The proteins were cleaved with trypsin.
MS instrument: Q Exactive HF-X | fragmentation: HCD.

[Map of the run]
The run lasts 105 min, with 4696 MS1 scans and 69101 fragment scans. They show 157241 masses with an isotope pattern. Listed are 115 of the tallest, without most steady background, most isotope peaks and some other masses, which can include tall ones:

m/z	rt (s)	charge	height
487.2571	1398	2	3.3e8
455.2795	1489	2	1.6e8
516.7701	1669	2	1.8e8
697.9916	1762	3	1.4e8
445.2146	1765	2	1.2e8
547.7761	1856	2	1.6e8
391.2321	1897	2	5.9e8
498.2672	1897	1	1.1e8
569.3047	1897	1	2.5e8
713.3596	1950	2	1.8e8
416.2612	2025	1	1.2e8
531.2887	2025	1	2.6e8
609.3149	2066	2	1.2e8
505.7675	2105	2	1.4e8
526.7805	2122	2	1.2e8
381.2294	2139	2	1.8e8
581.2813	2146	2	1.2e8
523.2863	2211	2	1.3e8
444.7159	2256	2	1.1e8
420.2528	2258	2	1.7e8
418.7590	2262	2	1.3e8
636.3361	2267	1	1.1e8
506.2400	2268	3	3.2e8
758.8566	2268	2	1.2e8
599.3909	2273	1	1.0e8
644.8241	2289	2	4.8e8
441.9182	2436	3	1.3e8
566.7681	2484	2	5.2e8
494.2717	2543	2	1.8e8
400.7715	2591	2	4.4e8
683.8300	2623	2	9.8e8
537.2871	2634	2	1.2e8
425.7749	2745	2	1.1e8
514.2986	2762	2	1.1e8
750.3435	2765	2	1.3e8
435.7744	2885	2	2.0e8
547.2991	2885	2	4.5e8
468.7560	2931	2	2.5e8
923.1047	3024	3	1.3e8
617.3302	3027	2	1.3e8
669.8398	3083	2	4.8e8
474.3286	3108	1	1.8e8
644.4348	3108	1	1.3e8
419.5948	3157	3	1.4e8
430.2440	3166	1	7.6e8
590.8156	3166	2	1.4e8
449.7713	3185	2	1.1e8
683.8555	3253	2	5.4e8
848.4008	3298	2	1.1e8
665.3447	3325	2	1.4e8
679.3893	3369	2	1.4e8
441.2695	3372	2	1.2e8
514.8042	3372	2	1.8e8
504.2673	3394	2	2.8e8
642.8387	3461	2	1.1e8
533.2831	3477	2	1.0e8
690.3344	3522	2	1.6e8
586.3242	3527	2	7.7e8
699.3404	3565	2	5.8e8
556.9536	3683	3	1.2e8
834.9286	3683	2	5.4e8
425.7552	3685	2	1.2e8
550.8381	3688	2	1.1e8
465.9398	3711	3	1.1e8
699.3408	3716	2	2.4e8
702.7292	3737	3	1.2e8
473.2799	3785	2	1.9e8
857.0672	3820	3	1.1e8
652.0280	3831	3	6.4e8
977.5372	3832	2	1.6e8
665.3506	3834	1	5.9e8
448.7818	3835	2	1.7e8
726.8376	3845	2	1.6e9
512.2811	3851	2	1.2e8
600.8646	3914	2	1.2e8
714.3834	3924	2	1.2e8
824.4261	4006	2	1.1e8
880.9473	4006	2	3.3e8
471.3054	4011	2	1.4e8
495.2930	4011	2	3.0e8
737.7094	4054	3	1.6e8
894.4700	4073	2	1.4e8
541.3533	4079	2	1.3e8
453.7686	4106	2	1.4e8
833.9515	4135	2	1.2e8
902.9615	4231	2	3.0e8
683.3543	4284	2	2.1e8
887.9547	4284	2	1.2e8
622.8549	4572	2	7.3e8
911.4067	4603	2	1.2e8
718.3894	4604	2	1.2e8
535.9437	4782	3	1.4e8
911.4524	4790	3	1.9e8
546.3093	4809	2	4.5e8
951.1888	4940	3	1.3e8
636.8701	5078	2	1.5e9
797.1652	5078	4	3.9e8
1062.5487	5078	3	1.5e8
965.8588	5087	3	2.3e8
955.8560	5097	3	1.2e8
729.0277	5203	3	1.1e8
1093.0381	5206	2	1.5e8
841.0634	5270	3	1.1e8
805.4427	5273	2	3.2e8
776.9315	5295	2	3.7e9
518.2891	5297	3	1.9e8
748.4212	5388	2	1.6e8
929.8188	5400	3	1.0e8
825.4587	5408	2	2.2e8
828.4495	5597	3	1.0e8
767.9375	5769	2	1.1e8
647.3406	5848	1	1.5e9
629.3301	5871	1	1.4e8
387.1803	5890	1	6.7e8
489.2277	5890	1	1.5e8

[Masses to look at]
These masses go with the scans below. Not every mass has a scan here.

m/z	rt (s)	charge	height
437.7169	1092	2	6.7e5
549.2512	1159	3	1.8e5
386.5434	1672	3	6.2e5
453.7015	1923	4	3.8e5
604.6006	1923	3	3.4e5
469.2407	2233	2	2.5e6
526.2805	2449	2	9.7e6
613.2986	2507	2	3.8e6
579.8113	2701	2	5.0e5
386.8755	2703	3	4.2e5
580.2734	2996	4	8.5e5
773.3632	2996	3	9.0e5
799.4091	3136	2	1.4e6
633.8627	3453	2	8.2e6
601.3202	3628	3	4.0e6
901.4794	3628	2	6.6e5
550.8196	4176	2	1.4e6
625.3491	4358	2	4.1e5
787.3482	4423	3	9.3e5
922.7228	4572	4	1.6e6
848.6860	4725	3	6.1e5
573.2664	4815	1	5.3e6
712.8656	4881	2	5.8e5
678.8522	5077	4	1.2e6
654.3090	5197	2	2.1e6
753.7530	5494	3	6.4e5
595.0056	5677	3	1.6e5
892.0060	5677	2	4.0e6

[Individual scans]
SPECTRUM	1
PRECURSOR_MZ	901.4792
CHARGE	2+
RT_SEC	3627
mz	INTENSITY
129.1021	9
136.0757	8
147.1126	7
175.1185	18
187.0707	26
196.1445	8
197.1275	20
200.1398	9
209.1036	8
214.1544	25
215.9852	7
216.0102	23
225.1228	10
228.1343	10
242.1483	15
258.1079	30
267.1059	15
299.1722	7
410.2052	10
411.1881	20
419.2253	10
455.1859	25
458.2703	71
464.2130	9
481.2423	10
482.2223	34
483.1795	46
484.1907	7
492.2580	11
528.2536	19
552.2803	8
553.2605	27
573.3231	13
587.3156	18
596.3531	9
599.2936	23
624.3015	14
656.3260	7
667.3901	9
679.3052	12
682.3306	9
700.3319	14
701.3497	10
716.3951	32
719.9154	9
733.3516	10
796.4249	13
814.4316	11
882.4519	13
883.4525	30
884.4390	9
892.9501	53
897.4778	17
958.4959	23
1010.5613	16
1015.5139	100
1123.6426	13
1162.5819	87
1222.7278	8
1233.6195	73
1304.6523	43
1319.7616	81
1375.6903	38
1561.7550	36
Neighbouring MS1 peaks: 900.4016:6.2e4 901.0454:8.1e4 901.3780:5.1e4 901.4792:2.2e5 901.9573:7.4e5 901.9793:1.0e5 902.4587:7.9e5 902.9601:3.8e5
Peak annotations: 175.1185 y1+ +R; 596.3531 y5+; 667.3901 y6+ +A; 796.4249 y7+ +E; 897.4778 y8+ +T; 1010.5613 y9+ +L; 1123.6426 y10+ +L; 1222.7278 y11+ +V; 1319.7616 y12+ +P; 483.1795 b4+; 679.3052 b6+ +PV; 814.4316 b15++; 719.9154 y13-H2O++; 455.1859 a4+; 892.9501 parent-NH3++
Candidate: SEEHPVLLTEAPINPR (85%); SEEHPVLLTEAPLNPR (15%)
Another precursor seems to contribute: QLGEAAAFGGSNIEPSVR/2 at m/z 901.96, with 242.1483 b2+; 299.1722 b3+; 458.2703 y4+; 587.3156 y5+; 958.4959 y9+; 1015.5139 y10+; 1162.5819 y11+; 1233.6195 y12+; 1304.6523 y13+; 1375.6903 y14+; 1561.7550 y16+

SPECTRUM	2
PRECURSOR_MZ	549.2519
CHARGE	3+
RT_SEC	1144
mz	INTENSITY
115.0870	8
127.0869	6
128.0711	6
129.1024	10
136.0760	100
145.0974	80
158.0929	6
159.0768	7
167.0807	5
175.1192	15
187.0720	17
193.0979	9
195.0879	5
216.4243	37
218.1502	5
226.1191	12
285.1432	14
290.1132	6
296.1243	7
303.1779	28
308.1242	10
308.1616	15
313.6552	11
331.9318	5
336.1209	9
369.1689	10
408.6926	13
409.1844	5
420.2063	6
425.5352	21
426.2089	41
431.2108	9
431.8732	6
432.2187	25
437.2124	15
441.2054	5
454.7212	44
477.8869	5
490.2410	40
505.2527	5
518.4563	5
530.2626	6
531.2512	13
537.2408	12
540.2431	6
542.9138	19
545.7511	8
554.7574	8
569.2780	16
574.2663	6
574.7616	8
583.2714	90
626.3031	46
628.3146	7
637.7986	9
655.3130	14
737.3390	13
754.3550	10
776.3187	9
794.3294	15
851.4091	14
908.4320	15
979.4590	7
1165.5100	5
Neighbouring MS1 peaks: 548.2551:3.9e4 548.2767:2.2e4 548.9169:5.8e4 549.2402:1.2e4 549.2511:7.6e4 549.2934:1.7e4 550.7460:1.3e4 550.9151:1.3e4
Peak annotations: 175.1192 y1+ +R; 569.2780 y5+; 285.1432 y5++; 626.3031 y6+ +G; 313.6552 y6++; 754.3550 y8+ +AG; 851.4091 y9+ +P; 426.2089 y9++; 290.1132 b3+ +MAS; 158.0929 y1-NH3+; 737.3390 y8-NH3+; 369.1689 y8-NH3++; 226.1191 int(PAG); 136.0760 imm Y
Candidate: MASGDAVYPAGGEGAHR (75%)

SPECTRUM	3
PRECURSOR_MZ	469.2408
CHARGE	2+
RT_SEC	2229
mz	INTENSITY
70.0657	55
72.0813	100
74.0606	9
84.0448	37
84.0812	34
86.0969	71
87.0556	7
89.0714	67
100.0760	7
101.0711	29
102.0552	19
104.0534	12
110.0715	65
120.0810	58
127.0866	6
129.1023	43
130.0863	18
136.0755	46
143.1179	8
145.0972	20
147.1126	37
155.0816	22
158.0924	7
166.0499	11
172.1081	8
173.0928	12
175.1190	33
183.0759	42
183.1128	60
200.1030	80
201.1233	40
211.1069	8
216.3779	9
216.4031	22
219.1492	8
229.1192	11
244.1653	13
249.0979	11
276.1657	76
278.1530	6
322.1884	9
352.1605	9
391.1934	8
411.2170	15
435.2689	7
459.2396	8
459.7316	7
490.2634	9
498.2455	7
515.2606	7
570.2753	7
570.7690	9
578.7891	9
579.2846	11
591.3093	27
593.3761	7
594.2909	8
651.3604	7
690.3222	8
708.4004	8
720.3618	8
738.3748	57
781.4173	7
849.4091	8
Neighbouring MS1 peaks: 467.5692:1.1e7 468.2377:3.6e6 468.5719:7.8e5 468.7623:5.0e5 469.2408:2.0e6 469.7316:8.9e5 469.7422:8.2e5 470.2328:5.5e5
Peak annotations: 175.1190 y1+ +R; 276.1657 y2+ +T; 391.1934 y3+ +D; 490.2634 y4+ +V; 591.3093 y5+ +T; 738.3748 y6+ +F; 200.1030 b2+ +AQ; 158.0924 y1-NH3+; 720.3618 y6-H2O+; 849.4091 y7-NH3+; 183.0759 b2-NH3+; 172.1081 a2+; 72.0813 imm V; 74.0606 imm T; 84.0448 imm Q-NH3; 101.0711 imm Q; 120.0810 imm F
Candidate: AQFTVDTR (95%)

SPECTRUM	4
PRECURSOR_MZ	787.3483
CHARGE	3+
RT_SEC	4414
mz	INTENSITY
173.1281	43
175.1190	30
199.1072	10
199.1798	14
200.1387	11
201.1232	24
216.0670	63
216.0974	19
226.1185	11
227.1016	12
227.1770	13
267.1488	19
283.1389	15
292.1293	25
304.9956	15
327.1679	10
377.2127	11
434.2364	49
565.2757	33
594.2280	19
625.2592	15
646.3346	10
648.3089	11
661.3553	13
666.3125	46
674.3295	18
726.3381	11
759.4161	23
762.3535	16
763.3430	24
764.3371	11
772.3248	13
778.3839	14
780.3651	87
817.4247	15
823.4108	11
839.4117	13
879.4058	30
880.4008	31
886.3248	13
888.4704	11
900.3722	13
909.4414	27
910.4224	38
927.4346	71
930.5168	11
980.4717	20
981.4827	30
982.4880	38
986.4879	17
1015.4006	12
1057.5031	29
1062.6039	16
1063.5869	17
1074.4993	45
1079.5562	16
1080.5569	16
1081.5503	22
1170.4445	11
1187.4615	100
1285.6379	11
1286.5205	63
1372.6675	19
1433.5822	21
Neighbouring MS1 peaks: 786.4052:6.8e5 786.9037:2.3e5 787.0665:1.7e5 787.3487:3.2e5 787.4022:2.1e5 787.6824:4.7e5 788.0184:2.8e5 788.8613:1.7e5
Peak annotations: 175.1190 y1+ +R; 377.2127 y3+ +TT; 434.2364 y4+ +G; 565.2757 y5+ +M; 283.1389 y5++; 666.3125 y6+ +T; 780.3651 y7+ +N; 927.4346 y8+ +F; 1074.4993 y9+ +F; 625.2592 b6+; 772.3248 b7+ +F; 900.3722 b8+ +Q; 1015.4006 b9+ +D; 1187.4615 b11+ +GD; 594.2280 b11++; 1286.5205 b12+ +V; 1433.5822 b13+ +F; 648.3089 y6-H2O+; 762.3535 y7-H2O+; 763.3430 y7-NH3+; 909.4414 y8-H2O+; 910.4224 y8-NH3+; 1170.4445 b11-NH3+; 216.0974 int(NT)
Candidate: DSVGEHFQDGDVFFNTMGTTR (99%)

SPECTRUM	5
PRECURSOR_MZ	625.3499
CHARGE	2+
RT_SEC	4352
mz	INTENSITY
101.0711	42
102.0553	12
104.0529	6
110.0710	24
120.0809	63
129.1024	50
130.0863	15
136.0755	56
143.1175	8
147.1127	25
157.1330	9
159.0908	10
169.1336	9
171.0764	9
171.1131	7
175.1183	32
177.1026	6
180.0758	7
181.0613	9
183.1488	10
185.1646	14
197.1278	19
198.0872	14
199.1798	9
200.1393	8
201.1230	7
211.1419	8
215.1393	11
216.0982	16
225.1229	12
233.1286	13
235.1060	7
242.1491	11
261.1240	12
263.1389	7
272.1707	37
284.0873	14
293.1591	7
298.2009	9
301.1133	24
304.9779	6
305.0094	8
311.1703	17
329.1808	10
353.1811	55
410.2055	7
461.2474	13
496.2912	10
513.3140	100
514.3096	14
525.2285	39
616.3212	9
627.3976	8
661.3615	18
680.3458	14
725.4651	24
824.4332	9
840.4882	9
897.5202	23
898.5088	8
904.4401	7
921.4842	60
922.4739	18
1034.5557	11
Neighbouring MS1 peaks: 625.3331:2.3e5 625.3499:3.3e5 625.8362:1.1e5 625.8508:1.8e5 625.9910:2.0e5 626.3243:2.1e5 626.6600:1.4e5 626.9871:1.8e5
Peak annotations: 175.1183 y1+ +R; 513.3140 y4+ +PIQ; 725.4651 y6+ +VL; 840.4882 y7+ +D; 897.5202 y8+ +G; 225.1229 b2+ +[-17.0265]-QL; 353.1811 b3+ +Q; 410.2055 b4+ +G; 525.2285 b5+ +D; 496.2912 y4-NH3+; 197.1278 a2+; 301.1133 int(QGD); 101.0711 imm Q
Candidate: [-17.0265]-QLQGDVLPIQR (99%)

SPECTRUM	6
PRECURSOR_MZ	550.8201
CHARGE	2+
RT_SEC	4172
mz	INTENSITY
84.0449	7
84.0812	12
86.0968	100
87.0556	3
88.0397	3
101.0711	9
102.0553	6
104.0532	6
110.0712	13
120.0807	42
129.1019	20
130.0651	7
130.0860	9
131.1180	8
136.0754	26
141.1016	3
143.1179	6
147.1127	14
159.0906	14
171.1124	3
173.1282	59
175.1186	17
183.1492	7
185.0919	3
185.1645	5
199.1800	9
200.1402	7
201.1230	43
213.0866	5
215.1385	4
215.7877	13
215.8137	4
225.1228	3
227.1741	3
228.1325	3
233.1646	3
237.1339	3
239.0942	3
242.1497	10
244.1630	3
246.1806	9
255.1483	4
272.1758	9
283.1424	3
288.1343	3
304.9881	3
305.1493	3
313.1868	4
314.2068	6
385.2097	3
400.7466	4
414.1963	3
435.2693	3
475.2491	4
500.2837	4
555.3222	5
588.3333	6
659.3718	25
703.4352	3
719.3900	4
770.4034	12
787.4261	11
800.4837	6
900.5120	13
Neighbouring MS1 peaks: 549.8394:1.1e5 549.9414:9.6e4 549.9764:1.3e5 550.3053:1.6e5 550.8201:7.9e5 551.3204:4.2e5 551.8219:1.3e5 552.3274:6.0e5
Peak annotations: 147.1127 y1+ +K; 246.1806 y2+ +V; 475.2491 y4+ +ND; 588.3333 y5+ +L; 659.3718 y6+ +A; 787.4261 y7+ +Q; 900.5120 y8+ +L; 201.1230 b2+ +SL; 314.2068 b3+ +L; 129.1019 y1-H2O+; 130.0860 y1-NH3+; 770.4034 y7-NH3+; 385.2097 y7-H2O++; 173.1282 a2+; 199.1800 int(LL-CO); 200.1402 int(LN-CO); 227.1741 int(LL); 228.1325 int(LN); 242.1497 int(LQ); 313.1868 int(LQA); 414.1963 int(ALND); 84.0449 imm Q-NH3; 84.0812 imm K-NH3; 86.0968 imm L/I; 87.0556 imm N; 88.0397 imm D; 101.0711 imm Q
Candidate: SLLQALNDVK (99%)

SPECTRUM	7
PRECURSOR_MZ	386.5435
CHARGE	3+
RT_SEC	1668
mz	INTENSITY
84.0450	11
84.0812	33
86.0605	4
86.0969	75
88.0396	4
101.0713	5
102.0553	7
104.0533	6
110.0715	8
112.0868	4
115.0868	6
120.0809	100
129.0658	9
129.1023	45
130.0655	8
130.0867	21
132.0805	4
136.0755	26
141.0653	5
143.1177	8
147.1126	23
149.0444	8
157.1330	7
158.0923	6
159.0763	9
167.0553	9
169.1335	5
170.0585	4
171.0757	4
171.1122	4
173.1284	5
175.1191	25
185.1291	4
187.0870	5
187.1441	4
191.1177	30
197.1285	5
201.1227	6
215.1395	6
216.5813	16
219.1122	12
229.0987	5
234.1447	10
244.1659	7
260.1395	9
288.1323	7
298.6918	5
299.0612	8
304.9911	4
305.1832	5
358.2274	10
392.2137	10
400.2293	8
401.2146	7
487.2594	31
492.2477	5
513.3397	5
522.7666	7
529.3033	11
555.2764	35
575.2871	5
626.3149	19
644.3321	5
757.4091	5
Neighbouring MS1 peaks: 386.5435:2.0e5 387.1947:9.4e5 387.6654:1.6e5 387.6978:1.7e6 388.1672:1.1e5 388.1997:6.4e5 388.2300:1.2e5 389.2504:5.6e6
Peak annotations: 175.1191 y1+ +R; 401.2146 y3+ +PE; 529.3033 y4+ +K; 644.3321 y5+ +D; 487.2594 y8++ +SEI; 522.7666 y9++ +A; 185.1291 b2+ +IA; 757.4091 b7+; 492.2477 b9++ +PE; 158.0923 y1-NH3+; 626.3149 y5-H2O+; 157.1330 a2+; 244.1659 a3+; 84.0450 imm E-H2O; 84.0812 imm K-NH3; 86.0969 imm L/I; 88.0396 imm D; 102.0553 imm E; 112.0868 imm R-NH3
Candidate: IASEIDKPER (70%)

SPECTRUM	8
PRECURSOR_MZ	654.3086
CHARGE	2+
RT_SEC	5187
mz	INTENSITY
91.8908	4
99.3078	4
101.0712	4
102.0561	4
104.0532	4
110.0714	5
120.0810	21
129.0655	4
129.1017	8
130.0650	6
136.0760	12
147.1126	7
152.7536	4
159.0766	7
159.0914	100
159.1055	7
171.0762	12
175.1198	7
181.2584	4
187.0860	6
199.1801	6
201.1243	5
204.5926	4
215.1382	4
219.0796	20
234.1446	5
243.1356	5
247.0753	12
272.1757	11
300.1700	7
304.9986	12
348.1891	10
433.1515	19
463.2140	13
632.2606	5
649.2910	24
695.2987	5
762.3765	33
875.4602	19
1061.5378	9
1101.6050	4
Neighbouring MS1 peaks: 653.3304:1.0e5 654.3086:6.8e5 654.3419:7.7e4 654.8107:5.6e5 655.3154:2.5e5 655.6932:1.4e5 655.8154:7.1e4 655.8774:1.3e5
Peak annotations: 147.1126 y1+ +K; 234.1446 y2+ +S; 348.1891 y3+ +N; 463.2140 y4+ +D; 649.2910 y5+ +W; 762.3765 y6+ +L; 875.4602 y7+ +I; 1061.5378 y8+ +W; 247.0753 b2+ +DM; 433.1515 b3+ +W; 129.1017 y1-H2O+; 632.2606 y5-NH3+; 219.0796 a2+; 272.1757 int(WI-CO); 300.1700 int(WI); 104.0532 imm M; 159.0914 imm W
Candidate: DMWILWDNSK (99%)

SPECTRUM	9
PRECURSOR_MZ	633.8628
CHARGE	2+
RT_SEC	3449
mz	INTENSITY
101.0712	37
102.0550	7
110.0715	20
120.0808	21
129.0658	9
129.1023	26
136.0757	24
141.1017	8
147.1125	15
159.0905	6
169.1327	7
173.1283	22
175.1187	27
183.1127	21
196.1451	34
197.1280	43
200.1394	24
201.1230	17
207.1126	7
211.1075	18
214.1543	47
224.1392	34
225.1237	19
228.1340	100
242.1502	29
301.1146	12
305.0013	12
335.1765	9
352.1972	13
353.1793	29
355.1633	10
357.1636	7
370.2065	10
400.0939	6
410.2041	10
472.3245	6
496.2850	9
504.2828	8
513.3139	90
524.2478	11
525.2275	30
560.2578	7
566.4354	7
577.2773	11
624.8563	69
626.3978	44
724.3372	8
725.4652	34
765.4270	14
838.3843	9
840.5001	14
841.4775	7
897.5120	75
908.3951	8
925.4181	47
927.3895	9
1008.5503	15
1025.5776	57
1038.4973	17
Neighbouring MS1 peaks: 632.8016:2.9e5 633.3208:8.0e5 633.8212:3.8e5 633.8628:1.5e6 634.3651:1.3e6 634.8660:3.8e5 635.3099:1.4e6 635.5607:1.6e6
Against scan 5, this peptide measures about 17.03 Da heavier. The peaks in common include that scan's y1+, y4+, y6+, y7+ and y8+. Shifted by that mass: that scan's b2+ to 242.1502, b3+ to 370.2065.
Peak annotations: 175.1187 y1+ +R; 513.3139 y4+ +PIQ; 626.3978 y5+ +L; 725.4652 y6+ +V; 840.5001 y7+ +D; 897.5120 y8+ +G; 1025.5776 y9+ +Q; 242.1502 b2+ +QL; 370.2065 b3+ +Q; 496.2850 y4-NH3+; 1008.5503 y9-NH3+; 504.2828 y9-H2O++; 224.1392 b2-H2O+; 225.1237 b2-NH3+; 352.1972 b3-H2O+; 353.1793 b3-NH3+; 410.2041 b4-NH3+; 524.2478 b5-H2O+; 525.2275 b5-NH3+; 101.0712 a1+; 214.1543 a2+; 624.8563 parent-H2O++; 301.1146 int(QGD)
Candidate: QLQGDVLPIQR (99%)

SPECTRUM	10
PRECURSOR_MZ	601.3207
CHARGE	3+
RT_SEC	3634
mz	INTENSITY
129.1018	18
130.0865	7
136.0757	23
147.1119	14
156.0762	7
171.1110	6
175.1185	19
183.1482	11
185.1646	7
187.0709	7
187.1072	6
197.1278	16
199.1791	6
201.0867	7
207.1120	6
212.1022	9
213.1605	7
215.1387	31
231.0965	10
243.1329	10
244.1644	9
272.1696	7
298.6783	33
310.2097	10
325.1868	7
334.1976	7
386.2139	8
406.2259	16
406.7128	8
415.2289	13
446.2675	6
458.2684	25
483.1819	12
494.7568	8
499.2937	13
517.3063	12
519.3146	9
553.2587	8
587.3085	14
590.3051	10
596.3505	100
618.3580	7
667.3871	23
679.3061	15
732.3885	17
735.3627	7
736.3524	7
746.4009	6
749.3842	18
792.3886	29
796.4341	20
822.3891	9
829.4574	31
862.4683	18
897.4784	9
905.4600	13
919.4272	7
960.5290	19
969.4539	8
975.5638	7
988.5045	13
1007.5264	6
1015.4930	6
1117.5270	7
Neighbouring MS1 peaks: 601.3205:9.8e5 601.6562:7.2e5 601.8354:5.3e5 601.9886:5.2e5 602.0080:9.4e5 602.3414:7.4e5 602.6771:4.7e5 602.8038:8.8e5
Same neutral mass as scan 1, in a different charge state and at about the same time. Recurring here: that scan's b4+, b6+, y1+, y5+, y6+, y7+ and y8+.
Peak annotations: 175.1185 y1+ +R; 272.1696 y2+ +P; 386.2139 y3+ +N; 499.2937 y4+ +I; 596.3505 y5+ +P; 298.6783 y5++; 667.3871 y6+ +A; 334.1976 y6++; 796.4341 y7+ +E; 897.4784 y8+ +T; 483.1819 b4+; 679.3061 b6+ +PV; 792.3886 b7+ +L; 988.5045 b9-H2O+; 494.7568 b9-H2O++; 310.2097 int(PVL); 325.1868 int(PIN)
Candidate: SEEHPVLLTEAPINPR (85%); SEEHPVLLTEAPLNPR (15%)

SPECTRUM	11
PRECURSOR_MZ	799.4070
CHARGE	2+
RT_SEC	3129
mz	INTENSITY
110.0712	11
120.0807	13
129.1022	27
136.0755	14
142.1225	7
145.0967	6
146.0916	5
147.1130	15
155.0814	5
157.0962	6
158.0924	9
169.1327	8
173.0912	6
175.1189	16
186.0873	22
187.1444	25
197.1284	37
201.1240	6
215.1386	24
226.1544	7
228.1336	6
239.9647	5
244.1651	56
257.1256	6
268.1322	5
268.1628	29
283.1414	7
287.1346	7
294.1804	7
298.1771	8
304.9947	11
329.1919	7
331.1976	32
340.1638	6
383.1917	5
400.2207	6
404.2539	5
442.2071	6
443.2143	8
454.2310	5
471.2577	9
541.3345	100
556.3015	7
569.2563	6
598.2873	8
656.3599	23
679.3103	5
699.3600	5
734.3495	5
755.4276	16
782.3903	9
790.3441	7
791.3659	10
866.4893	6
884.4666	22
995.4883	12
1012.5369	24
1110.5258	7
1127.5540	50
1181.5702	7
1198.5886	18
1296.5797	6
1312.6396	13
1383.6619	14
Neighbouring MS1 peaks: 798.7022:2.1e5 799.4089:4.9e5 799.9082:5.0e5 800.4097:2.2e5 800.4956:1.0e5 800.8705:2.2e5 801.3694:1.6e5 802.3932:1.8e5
Peak annotations: 147.1130 y1+ +K; 244.1651 y2+ +P; 331.1976 y3+ +S; 541.3345 y5+ +PL; 656.3599 y6+ +D; 755.4276 y7+ +V; 884.4666 y8+ +E; 1012.5369 y9+ +Q; 1127.5540 y10+ +D; 1198.5886 y11+ +A; 1312.6396 y12+ +N; 1383.6619 y13+ +A; 215.1386 b2+ +LT; 400.2207 b4+ +AN; 471.2577 b5+ +A; 129.1022 y1-H2O+; 226.1544 y2-H2O+; 995.4883 y9-NH3+; 1110.5258 y10-NH3+; 1181.5702 y11-NH3+; 734.3495 y14-NH3++; 197.1284 b2-H2O+; 268.1628 b3-H2O+; 383.1917 b4-NH3+; 454.2310 b5-NH3+; 569.2563 b6-NH3+; 187.1444 a2+; 145.0967 int(TA-CO); 155.0814 int(TA-H2O); 158.0924 int(AN-CO); 173.0912 int(TA); 186.0873 int(AN); 201.1240 int(LS); 257.1256 int(ANA); 287.1346 int(TAN); 298.1771 int(PLS)
Candidate: LTANADQEVDPLSPK (99%)

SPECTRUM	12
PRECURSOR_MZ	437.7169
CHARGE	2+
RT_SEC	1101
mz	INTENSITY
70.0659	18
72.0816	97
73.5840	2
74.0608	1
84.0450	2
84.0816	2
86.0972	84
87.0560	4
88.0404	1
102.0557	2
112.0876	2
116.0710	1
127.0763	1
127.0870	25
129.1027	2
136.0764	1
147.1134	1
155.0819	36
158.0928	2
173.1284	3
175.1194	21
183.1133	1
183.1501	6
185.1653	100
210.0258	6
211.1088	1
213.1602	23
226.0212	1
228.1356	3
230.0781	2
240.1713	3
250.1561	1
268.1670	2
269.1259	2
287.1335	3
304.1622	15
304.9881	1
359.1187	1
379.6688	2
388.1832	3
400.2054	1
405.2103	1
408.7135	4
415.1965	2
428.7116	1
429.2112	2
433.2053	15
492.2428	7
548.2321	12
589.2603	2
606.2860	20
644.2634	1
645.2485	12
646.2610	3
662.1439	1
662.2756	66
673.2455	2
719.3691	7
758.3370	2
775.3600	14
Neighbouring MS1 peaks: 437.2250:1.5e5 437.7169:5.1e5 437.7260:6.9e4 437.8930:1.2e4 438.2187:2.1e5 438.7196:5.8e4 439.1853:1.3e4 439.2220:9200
Peak annotations: 175.1194 y1+ +R; 304.1622 y2+ +E; 433.2053 y3+ +E; 548.2321 y4+ +D; 662.2756 y5+ +N; 775.3600 y6+ +L; 388.1832 y6++; 213.1602 b2+ +VL; 158.0928 y1-NH3+; 287.1335 y2-NH3+; 415.1965 y3-H2O+; 644.2634 y5-H2O+; 645.2485 y5-NH3+; 758.3370 y6-NH3+; 379.6688 y6-NH3++; 185.1653 a2+; 428.7116 parent-H2O++; 228.1356 int(LN); 230.0781 int(ND); 359.1187 int(NDE); 72.0816 imm V; 84.0450 imm E-H2O; 86.0972 imm L/I; 87.0560 imm N; 88.0404 imm D; 102.0557 imm E; 112.0876 imm R-NH3
Candidate: VLNDEER (99%)

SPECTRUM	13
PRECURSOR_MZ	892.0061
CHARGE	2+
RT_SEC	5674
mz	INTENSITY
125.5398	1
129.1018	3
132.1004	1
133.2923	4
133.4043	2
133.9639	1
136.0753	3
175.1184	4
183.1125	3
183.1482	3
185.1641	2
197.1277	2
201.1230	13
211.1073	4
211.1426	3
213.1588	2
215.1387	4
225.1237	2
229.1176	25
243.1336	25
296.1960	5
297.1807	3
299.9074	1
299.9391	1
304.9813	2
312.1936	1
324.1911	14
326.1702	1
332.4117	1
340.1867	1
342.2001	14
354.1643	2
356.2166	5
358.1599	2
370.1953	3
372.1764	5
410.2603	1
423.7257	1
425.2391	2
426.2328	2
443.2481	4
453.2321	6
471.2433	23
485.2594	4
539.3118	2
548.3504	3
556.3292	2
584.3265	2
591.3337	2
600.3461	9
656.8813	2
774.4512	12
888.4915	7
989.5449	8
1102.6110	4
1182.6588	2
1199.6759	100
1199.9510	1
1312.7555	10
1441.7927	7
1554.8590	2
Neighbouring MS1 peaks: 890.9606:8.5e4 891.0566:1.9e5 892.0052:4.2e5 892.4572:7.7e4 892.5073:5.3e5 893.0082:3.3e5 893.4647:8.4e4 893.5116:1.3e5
Peak annotations: 175.1184 y1+ +R; 548.3504 y4+ +LFL; 774.4512 y6+ +PE; 888.4915 y7+ +N; 989.5449 y8+ +T; 1102.6110 y9+ +L; 1199.6759 y10+ +P; 600.3461 y10++; 1312.7555 y11+ +L; 656.8813 y11++; 1441.7927 y12+ +E; 229.1176 b2+ +EV; 342.2001 b3+ +I; 471.2433 b4+ +E; 584.3265 b5+ +L; 1182.6588 y10-NH3+; 591.3337 y10-H2O++; 211.1073 b2-H2O+; 324.1911 b3-H2O+; 453.2321 b4-H2O+; 201.1230 a2+; 443.2481 a4+; 556.3292 a5+; 183.1482 int(LP-CO); 185.1641 int(VI-CO); 197.1277 int(LT-H2O); 211.1426 int(LP); 213.1588 int(VI); 215.1387 int(LT); 225.1237 int(IE-H2O); 243.1336 int(IE); 340.1867 int(ELP); 356.2166 int(IEL); 426.2328 int(PLTN)
Candidate: EVIELPLTNPELFLR (99%)

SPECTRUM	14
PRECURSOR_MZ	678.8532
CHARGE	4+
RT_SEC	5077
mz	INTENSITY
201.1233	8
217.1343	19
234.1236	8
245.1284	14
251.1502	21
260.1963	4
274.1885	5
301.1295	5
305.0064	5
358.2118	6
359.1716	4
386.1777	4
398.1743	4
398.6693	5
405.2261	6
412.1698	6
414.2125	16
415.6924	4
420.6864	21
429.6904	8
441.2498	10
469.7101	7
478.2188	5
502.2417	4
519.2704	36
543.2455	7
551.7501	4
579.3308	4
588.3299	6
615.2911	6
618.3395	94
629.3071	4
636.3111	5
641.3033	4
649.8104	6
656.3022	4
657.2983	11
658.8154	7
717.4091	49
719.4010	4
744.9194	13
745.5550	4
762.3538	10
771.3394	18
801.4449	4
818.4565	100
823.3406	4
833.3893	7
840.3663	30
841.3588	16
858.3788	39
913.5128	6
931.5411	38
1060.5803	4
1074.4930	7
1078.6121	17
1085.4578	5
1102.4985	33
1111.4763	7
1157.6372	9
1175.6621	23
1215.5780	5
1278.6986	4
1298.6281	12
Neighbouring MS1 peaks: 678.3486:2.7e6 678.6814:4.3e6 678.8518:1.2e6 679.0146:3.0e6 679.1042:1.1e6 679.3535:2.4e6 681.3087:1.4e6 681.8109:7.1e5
Peak annotations: 260.1963 y2+ +LK; 1278.6986 y11+; 744.9194 y13++ +PI; 301.1295 b2+ +YH; 414.2125 b3+ +L; 615.2911 b5+ +SN; 762.3538 b6+ +F; 833.3893 b7+ +A; 1111.4763 b9+ +YD
Candidate: YHLSNFAYDIPIKEDGDYVLVLK (90%)

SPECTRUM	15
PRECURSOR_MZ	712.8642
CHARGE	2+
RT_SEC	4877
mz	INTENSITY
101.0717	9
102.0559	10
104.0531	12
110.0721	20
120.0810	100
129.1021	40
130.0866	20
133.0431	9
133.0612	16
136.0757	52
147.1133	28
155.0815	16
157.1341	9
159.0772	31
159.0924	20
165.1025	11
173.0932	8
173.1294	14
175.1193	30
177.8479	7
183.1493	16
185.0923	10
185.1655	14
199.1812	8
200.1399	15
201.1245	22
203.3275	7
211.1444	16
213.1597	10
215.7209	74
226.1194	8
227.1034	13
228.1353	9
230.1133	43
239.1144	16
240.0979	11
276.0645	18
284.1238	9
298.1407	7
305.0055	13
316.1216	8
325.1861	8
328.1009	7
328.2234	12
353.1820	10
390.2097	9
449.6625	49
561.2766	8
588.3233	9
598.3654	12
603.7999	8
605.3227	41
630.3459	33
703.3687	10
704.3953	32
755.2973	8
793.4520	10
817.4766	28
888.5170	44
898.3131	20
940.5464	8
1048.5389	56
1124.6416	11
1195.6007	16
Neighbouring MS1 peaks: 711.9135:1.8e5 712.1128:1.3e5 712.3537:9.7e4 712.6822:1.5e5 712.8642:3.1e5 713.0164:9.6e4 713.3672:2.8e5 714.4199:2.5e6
Peak annotations: 175.1193 y1+ +R; 605.3227 y5+; 704.3953 y6+ +V; 817.4766 y7+ +L; 888.5170 y8+ +A; 1048.5389 y9+ +C[+57.0215]; 1195.6007 y10+ +F; 159.0772 b2+ +TG; 230.1133 b3+ +A; 102.0559 imm E; 120.0810 imm F; 133.0431 imm C(cam)
Candidate: TGAFC[+57.0215]ALVTSLER (99%)

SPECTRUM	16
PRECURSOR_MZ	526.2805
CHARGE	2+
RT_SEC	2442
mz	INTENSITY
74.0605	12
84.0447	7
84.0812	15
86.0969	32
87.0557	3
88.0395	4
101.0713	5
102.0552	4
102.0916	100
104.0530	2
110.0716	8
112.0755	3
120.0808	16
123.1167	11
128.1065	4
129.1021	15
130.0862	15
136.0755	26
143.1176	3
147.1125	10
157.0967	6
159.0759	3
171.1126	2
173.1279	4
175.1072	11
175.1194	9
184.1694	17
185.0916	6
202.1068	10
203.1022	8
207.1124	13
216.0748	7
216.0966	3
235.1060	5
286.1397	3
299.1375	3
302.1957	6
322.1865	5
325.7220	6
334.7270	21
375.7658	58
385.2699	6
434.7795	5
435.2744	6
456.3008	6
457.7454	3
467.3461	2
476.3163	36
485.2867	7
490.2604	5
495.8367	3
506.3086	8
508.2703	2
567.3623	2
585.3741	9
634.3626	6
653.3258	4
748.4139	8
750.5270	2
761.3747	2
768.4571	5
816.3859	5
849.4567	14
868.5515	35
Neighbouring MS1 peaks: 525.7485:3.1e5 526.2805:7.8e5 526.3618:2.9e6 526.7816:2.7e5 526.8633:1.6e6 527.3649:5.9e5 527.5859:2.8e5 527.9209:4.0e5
Peak annotations: 175.1194 y1+ +R; 322.1865 y2+ +F; 435.2744 y3+ +L; 506.3086 y4+ +A; 634.3626 y5+ +Q; 748.4139 y6+ +N; 849.4567 y7+ +T; 203.1022 b2+ +TT; 185.0916 b2-H2O+; 286.1397 b3-H2O+; 74.0605 a1+; 175.1072 a2+; 84.0447 imm Q-NH3; 86.0969 imm L/I; 87.0557 imm N; 101.0713 imm Q; 120.0808 imm F
Candidate: TTTNQALFR (99%)

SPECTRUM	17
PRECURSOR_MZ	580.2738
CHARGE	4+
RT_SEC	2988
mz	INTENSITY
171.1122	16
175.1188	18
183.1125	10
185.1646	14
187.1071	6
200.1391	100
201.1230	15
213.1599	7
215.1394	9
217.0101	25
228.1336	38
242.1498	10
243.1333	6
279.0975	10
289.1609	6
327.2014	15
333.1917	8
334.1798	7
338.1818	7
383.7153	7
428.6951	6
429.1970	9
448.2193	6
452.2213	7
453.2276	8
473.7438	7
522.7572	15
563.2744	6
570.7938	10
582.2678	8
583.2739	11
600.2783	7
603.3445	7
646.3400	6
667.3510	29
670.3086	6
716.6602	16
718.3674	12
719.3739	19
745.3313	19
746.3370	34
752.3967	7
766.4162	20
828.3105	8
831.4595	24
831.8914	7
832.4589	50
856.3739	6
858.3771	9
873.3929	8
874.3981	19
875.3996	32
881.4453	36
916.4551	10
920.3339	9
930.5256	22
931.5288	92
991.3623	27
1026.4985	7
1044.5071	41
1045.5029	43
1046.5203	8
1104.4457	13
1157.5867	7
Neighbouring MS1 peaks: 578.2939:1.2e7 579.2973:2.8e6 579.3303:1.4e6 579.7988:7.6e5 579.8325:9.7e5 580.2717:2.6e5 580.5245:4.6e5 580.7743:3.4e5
Peak annotations: 175.1188 y1+ +R; 338.1818 y2+ +Y; 667.3510 y5+ +SNK; 766.4162 y6+ +V; 383.7153 y6++; 881.4453 y7+ +D; 1044.5071 y8+ +Y; 522.7572 y8++; 1157.5867 y9+ +I; 600.2783 y16+++; 716.6602 y19+++ +YGE; 171.1122 b2+ +GL; 334.1798 b3+ +Y; 1026.4985 y8-H2O+; 242.1498 int(GAI); 1045.5029 y8+ iso1
Candidate: GLYGEHSDSSGAIYDVSNKYR (99%)

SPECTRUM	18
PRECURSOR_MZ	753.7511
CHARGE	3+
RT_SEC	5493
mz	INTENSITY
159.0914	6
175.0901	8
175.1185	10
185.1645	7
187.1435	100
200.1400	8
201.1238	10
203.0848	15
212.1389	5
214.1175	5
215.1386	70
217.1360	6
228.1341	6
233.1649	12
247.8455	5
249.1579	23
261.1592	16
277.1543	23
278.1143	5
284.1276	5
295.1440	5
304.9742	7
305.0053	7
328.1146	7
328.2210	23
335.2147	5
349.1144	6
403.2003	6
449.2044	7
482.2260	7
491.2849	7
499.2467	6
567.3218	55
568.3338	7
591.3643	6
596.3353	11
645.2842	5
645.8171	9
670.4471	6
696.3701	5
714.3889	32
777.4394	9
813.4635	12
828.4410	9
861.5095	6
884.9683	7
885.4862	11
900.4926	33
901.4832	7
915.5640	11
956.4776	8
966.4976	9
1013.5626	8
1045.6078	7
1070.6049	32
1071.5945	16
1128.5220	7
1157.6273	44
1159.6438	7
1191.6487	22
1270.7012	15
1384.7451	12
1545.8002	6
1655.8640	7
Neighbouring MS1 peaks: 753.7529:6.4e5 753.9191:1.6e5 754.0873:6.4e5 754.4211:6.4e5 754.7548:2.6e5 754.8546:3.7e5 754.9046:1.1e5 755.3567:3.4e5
Peak annotations: 567.3218 y5+; 714.3889 y6+ +F; 813.4635 y7+ +V; 900.4926 y8+ +S; 1013.5626 y9+ +L; 1070.6049 y10+ +G; 1157.6273 y11+ +S; 1270.7012 y12+ +L; 1384.7451 y13+ +N; 1655.8640 y16+ +GDV; 828.4410 y16++; 884.9683 y17++ +I; 966.4976 y18++ +Y; 215.1386 b2+ +TI; 328.2210 b3+ +I; 491.2849 b4+ +Y; 696.3701 y6-H2O+; 187.1435 a2+; 200.1400 int(NL-CO); 201.1238 int(LS); 214.1175 int(VN); 228.1341 int(NL); 249.1579 int(IY-CO); 277.1543 int(IY)
Candidate: TIIYIGDVNLSGLSVFPSHVK (99%)

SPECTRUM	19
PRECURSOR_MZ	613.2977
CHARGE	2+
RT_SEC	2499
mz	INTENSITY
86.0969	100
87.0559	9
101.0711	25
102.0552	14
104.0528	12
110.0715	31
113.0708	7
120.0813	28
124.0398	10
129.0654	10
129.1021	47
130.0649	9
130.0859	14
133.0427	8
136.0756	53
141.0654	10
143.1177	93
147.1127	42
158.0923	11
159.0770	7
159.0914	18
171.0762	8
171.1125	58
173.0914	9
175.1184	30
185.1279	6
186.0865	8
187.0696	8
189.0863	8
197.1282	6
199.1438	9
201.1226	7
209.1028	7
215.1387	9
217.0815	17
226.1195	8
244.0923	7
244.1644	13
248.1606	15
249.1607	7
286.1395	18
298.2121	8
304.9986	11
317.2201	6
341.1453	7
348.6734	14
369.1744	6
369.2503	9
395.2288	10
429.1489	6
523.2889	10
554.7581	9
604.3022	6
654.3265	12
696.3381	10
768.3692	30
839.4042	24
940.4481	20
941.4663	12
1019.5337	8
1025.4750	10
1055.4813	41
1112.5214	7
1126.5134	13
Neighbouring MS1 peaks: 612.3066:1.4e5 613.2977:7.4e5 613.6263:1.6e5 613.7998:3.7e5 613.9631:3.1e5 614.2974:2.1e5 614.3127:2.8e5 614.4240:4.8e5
Peak annotations: 147.1127 y1+ +K; 248.1606 y2+ +T; 395.2288 y3+ +F; 523.2889 y4+ +Q; 654.3265 y5+ +M; 768.3692 y6+ +N; 839.4042 y7+ +A; 940.4481 y8+ +T; 1055.4813 y9+ +D; 1126.5134 y10+ +A; 171.1125 b2+ +VA; 286.1395 b3+ +D; 129.1021 y1-H2O+; 130.0859 y1-NH3+; 554.7581 y10-H2O++; 369.1744 b4-H2O+; 143.1177 a2+; 158.0923 int(AN-CO); 159.0770 int(AD-CO); 173.0914 int(TA); 186.0865 int(AN); 187.0696 int(AD); 189.0863 int(DT-CO); 217.0815 int(DT); 87.0559 imm N; 101.0711 imm Q; 104.0528 imm M; 120.0813 imm F
Candidate: VADTANMQFTK (99%)

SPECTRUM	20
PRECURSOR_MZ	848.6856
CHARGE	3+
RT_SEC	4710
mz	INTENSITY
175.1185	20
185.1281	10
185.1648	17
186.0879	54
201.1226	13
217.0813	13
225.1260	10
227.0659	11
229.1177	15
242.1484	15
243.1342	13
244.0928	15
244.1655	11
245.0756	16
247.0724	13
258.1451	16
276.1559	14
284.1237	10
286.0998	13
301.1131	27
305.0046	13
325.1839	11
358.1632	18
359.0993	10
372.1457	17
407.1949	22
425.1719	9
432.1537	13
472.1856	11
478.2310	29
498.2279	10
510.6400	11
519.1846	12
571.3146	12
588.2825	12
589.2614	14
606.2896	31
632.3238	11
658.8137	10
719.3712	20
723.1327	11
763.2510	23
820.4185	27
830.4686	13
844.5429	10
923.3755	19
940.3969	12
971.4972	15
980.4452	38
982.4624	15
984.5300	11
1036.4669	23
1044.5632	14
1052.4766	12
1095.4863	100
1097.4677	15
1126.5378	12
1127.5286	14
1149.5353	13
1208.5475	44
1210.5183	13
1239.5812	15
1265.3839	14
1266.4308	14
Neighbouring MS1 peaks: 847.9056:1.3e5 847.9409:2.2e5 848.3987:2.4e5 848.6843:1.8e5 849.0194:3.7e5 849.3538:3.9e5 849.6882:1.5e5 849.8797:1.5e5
Peak annotations: 276.1559 y2+ +EK; 407.1949 y3+ +M; 478.2310 y4+ +A; 606.2896 y5+ +Q; 719.3712 y6+ +I; 820.4185 y7+ +T; 980.4452 y8+ +C[+57.0215]; 1095.4863 y9+ +D; 1208.5475 y10+ +I; 186.0879 b2+ +NA; 301.1131 b3+ +D; 432.1537 b4+ +M; 519.1846 b5+ +S; 763.2510 b7+ +ED; 258.1451 y2-H2O+; 588.2825 y5-H2O+; 589.2614 y5-NH3+; 940.3969 y16-NH3++; 185.1281 int(AI); 201.1226 int(ID-CO); 217.0813 int(SE); 227.0659 int(ED-H2O); 229.1177 int(ID); 242.1484 int(IQ); 244.0928 int(QD); 245.0756 int(ED); 247.0724 int(DM)
Candidate: NADMSEDMQQDAIDC[+57.0215]TIQAMEK (99%)

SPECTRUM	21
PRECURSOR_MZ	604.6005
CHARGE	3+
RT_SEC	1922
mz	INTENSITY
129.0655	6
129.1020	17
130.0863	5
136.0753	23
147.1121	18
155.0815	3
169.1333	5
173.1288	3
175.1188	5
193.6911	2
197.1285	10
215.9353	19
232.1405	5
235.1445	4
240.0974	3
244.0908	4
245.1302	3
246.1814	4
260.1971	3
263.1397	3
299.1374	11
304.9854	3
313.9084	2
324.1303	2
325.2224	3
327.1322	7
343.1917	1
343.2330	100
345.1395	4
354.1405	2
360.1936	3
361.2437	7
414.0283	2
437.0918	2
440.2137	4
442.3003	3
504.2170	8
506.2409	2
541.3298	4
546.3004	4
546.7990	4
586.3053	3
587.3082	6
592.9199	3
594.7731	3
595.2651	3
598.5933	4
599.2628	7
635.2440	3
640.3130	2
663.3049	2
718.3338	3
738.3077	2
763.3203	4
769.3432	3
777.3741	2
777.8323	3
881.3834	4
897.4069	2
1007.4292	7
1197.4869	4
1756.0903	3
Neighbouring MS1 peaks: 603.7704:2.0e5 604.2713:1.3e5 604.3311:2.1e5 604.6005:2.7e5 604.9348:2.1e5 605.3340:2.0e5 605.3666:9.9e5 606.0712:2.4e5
Peak annotations: 147.1121 y1+ +K; 246.1814 y2+ +V; 197.1285 y3++ +F; 640.3130 y5+ +SC[+57.0215]; 777.3741 y6+ +H; 599.2628 y9++ +PYC[+57.0215]; 663.3049 y10++ +K; 129.1020 y1-H2O+; 130.0863 y1-NH3+; 769.3432 y12-NH3++; 240.0974 b2-H2O+; 354.1405 b3-H2O+; 299.1374 b5-H2O++; 598.5933 parent-H2O+++; 136.0753 imm Y
Candidate: EQNDKPYC[+57.0215]HSC[+57.0215]FVK (99%)

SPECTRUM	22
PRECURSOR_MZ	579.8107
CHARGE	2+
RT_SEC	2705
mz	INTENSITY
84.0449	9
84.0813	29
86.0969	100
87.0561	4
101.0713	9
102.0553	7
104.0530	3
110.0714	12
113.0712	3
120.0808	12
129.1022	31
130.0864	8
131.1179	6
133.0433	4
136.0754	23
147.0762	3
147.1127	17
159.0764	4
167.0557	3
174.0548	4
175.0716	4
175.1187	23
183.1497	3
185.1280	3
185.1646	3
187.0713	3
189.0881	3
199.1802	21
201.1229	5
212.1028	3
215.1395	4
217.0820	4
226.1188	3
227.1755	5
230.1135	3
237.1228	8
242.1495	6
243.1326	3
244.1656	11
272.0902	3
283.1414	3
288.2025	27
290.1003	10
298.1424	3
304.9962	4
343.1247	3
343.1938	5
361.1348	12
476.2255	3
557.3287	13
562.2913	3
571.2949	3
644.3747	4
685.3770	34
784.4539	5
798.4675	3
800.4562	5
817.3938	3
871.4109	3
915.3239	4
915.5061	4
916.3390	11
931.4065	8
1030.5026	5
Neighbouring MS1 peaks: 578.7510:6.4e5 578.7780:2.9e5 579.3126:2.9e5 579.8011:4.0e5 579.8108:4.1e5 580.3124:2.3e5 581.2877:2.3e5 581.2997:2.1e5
Peak annotations: 175.1187 y1+ +R; 288.2025 y2+ +L; 644.3747 y5+ +QLD; 800.4562 y7+ +GV; 915.5061 y8+ +D; 1030.5026 y9+ +D; 871.4109 b8+; 226.1188 b2-H2O+; 571.2949 parent-NH3++; 84.0449 imm Q-NH3; 84.0813 imm K-NH3; 86.0969 imm L/I; 101.0713 imm Q
Candidate: KDDGVQLDLR (99%)

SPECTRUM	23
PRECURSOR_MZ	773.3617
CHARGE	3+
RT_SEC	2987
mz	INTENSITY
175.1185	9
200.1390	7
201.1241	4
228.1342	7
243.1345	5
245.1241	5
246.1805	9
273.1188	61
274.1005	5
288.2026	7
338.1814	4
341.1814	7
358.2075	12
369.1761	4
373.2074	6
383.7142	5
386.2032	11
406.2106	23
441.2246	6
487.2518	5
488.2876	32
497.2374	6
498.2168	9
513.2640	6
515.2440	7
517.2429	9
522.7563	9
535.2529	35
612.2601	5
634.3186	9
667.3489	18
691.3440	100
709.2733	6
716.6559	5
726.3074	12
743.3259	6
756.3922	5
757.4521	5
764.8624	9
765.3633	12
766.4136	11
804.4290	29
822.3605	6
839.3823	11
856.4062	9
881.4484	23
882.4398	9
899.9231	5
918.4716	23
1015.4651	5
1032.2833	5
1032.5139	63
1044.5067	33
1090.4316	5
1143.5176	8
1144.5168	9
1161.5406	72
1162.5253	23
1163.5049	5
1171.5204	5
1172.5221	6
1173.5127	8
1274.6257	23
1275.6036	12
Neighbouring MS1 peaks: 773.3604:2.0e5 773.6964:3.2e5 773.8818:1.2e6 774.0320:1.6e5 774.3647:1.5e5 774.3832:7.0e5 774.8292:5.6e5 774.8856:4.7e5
The same neutral mass as scan 17, in a different charge state and at about the same time. The peaks in common include that scan's y2+, y5+, y6+, y6++, y7+, y8+, y8++ and y19+++.
Peak annotations: 175.1185 y1+ +R; 338.1814 y2+ +Y; 667.3489 y5+ +SNK; 766.4136 y6+ +V; 383.7142 y6++; 881.4484 y7+ +D; 441.2246 y7++; 1044.5067 y8+ +Y; 522.7563 y8++; 899.9231 y16++; 716.6559 y19+++ +YGE; 1090.4316 b11+; 634.3186 y11-H2O++; 726.3074 b7-H2O+
Candidate: GLYGEHSDSSGAIYDVSNKYR (90%)

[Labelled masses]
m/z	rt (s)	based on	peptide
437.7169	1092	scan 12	VLNDEER
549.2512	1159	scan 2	MASGDAVYPAGGEGAHR (uncertain)
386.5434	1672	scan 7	IASEIDKPER (uncertain)
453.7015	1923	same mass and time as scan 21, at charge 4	EQNDKPYC[+57.0215]HSC[+57.0215]FVK
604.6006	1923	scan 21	EQNDKPYC[+57.0215]HSC[+57.0215]FVK
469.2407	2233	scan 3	AQFTVDTR
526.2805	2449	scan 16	TTTNQALFR
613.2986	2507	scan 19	VADTANMQFTK
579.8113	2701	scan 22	KDDGVQLDLR
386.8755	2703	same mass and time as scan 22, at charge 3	KDDGVQLDLR
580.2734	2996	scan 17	GLYGEHSDSSGAIYDVSNKYR
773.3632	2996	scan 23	GLYGEHSDSSGAIYDVSNKYR
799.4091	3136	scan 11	LTANADQEVDPLSPK
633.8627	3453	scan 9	QLQGDVLPIQR
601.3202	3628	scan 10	SEEHPVLLTEAPINPR
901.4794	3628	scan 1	SEEHPVLLTEAPINPR
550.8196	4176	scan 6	SLLQALNDVK
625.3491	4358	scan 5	[-17.0265]-QLQGDVLPIQR
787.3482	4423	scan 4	DSVGEHFQDGDVFFNTMGTTR
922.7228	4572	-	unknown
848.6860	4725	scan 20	NADMSEDMQQDAIDC[+57.0215]TIQAMEK
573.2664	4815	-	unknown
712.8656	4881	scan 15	TGAFC[+57.0215]ALVTSLER
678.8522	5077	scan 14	YHLSNFAYDIPIKEDGDYVLVLK
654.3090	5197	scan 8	DMWILWDNSK
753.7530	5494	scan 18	TIIYIGDVNLSGLSVFPSHVK
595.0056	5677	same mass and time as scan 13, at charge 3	EVIELPLTNPELFLR
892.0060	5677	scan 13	EVIELPLTNPELFLR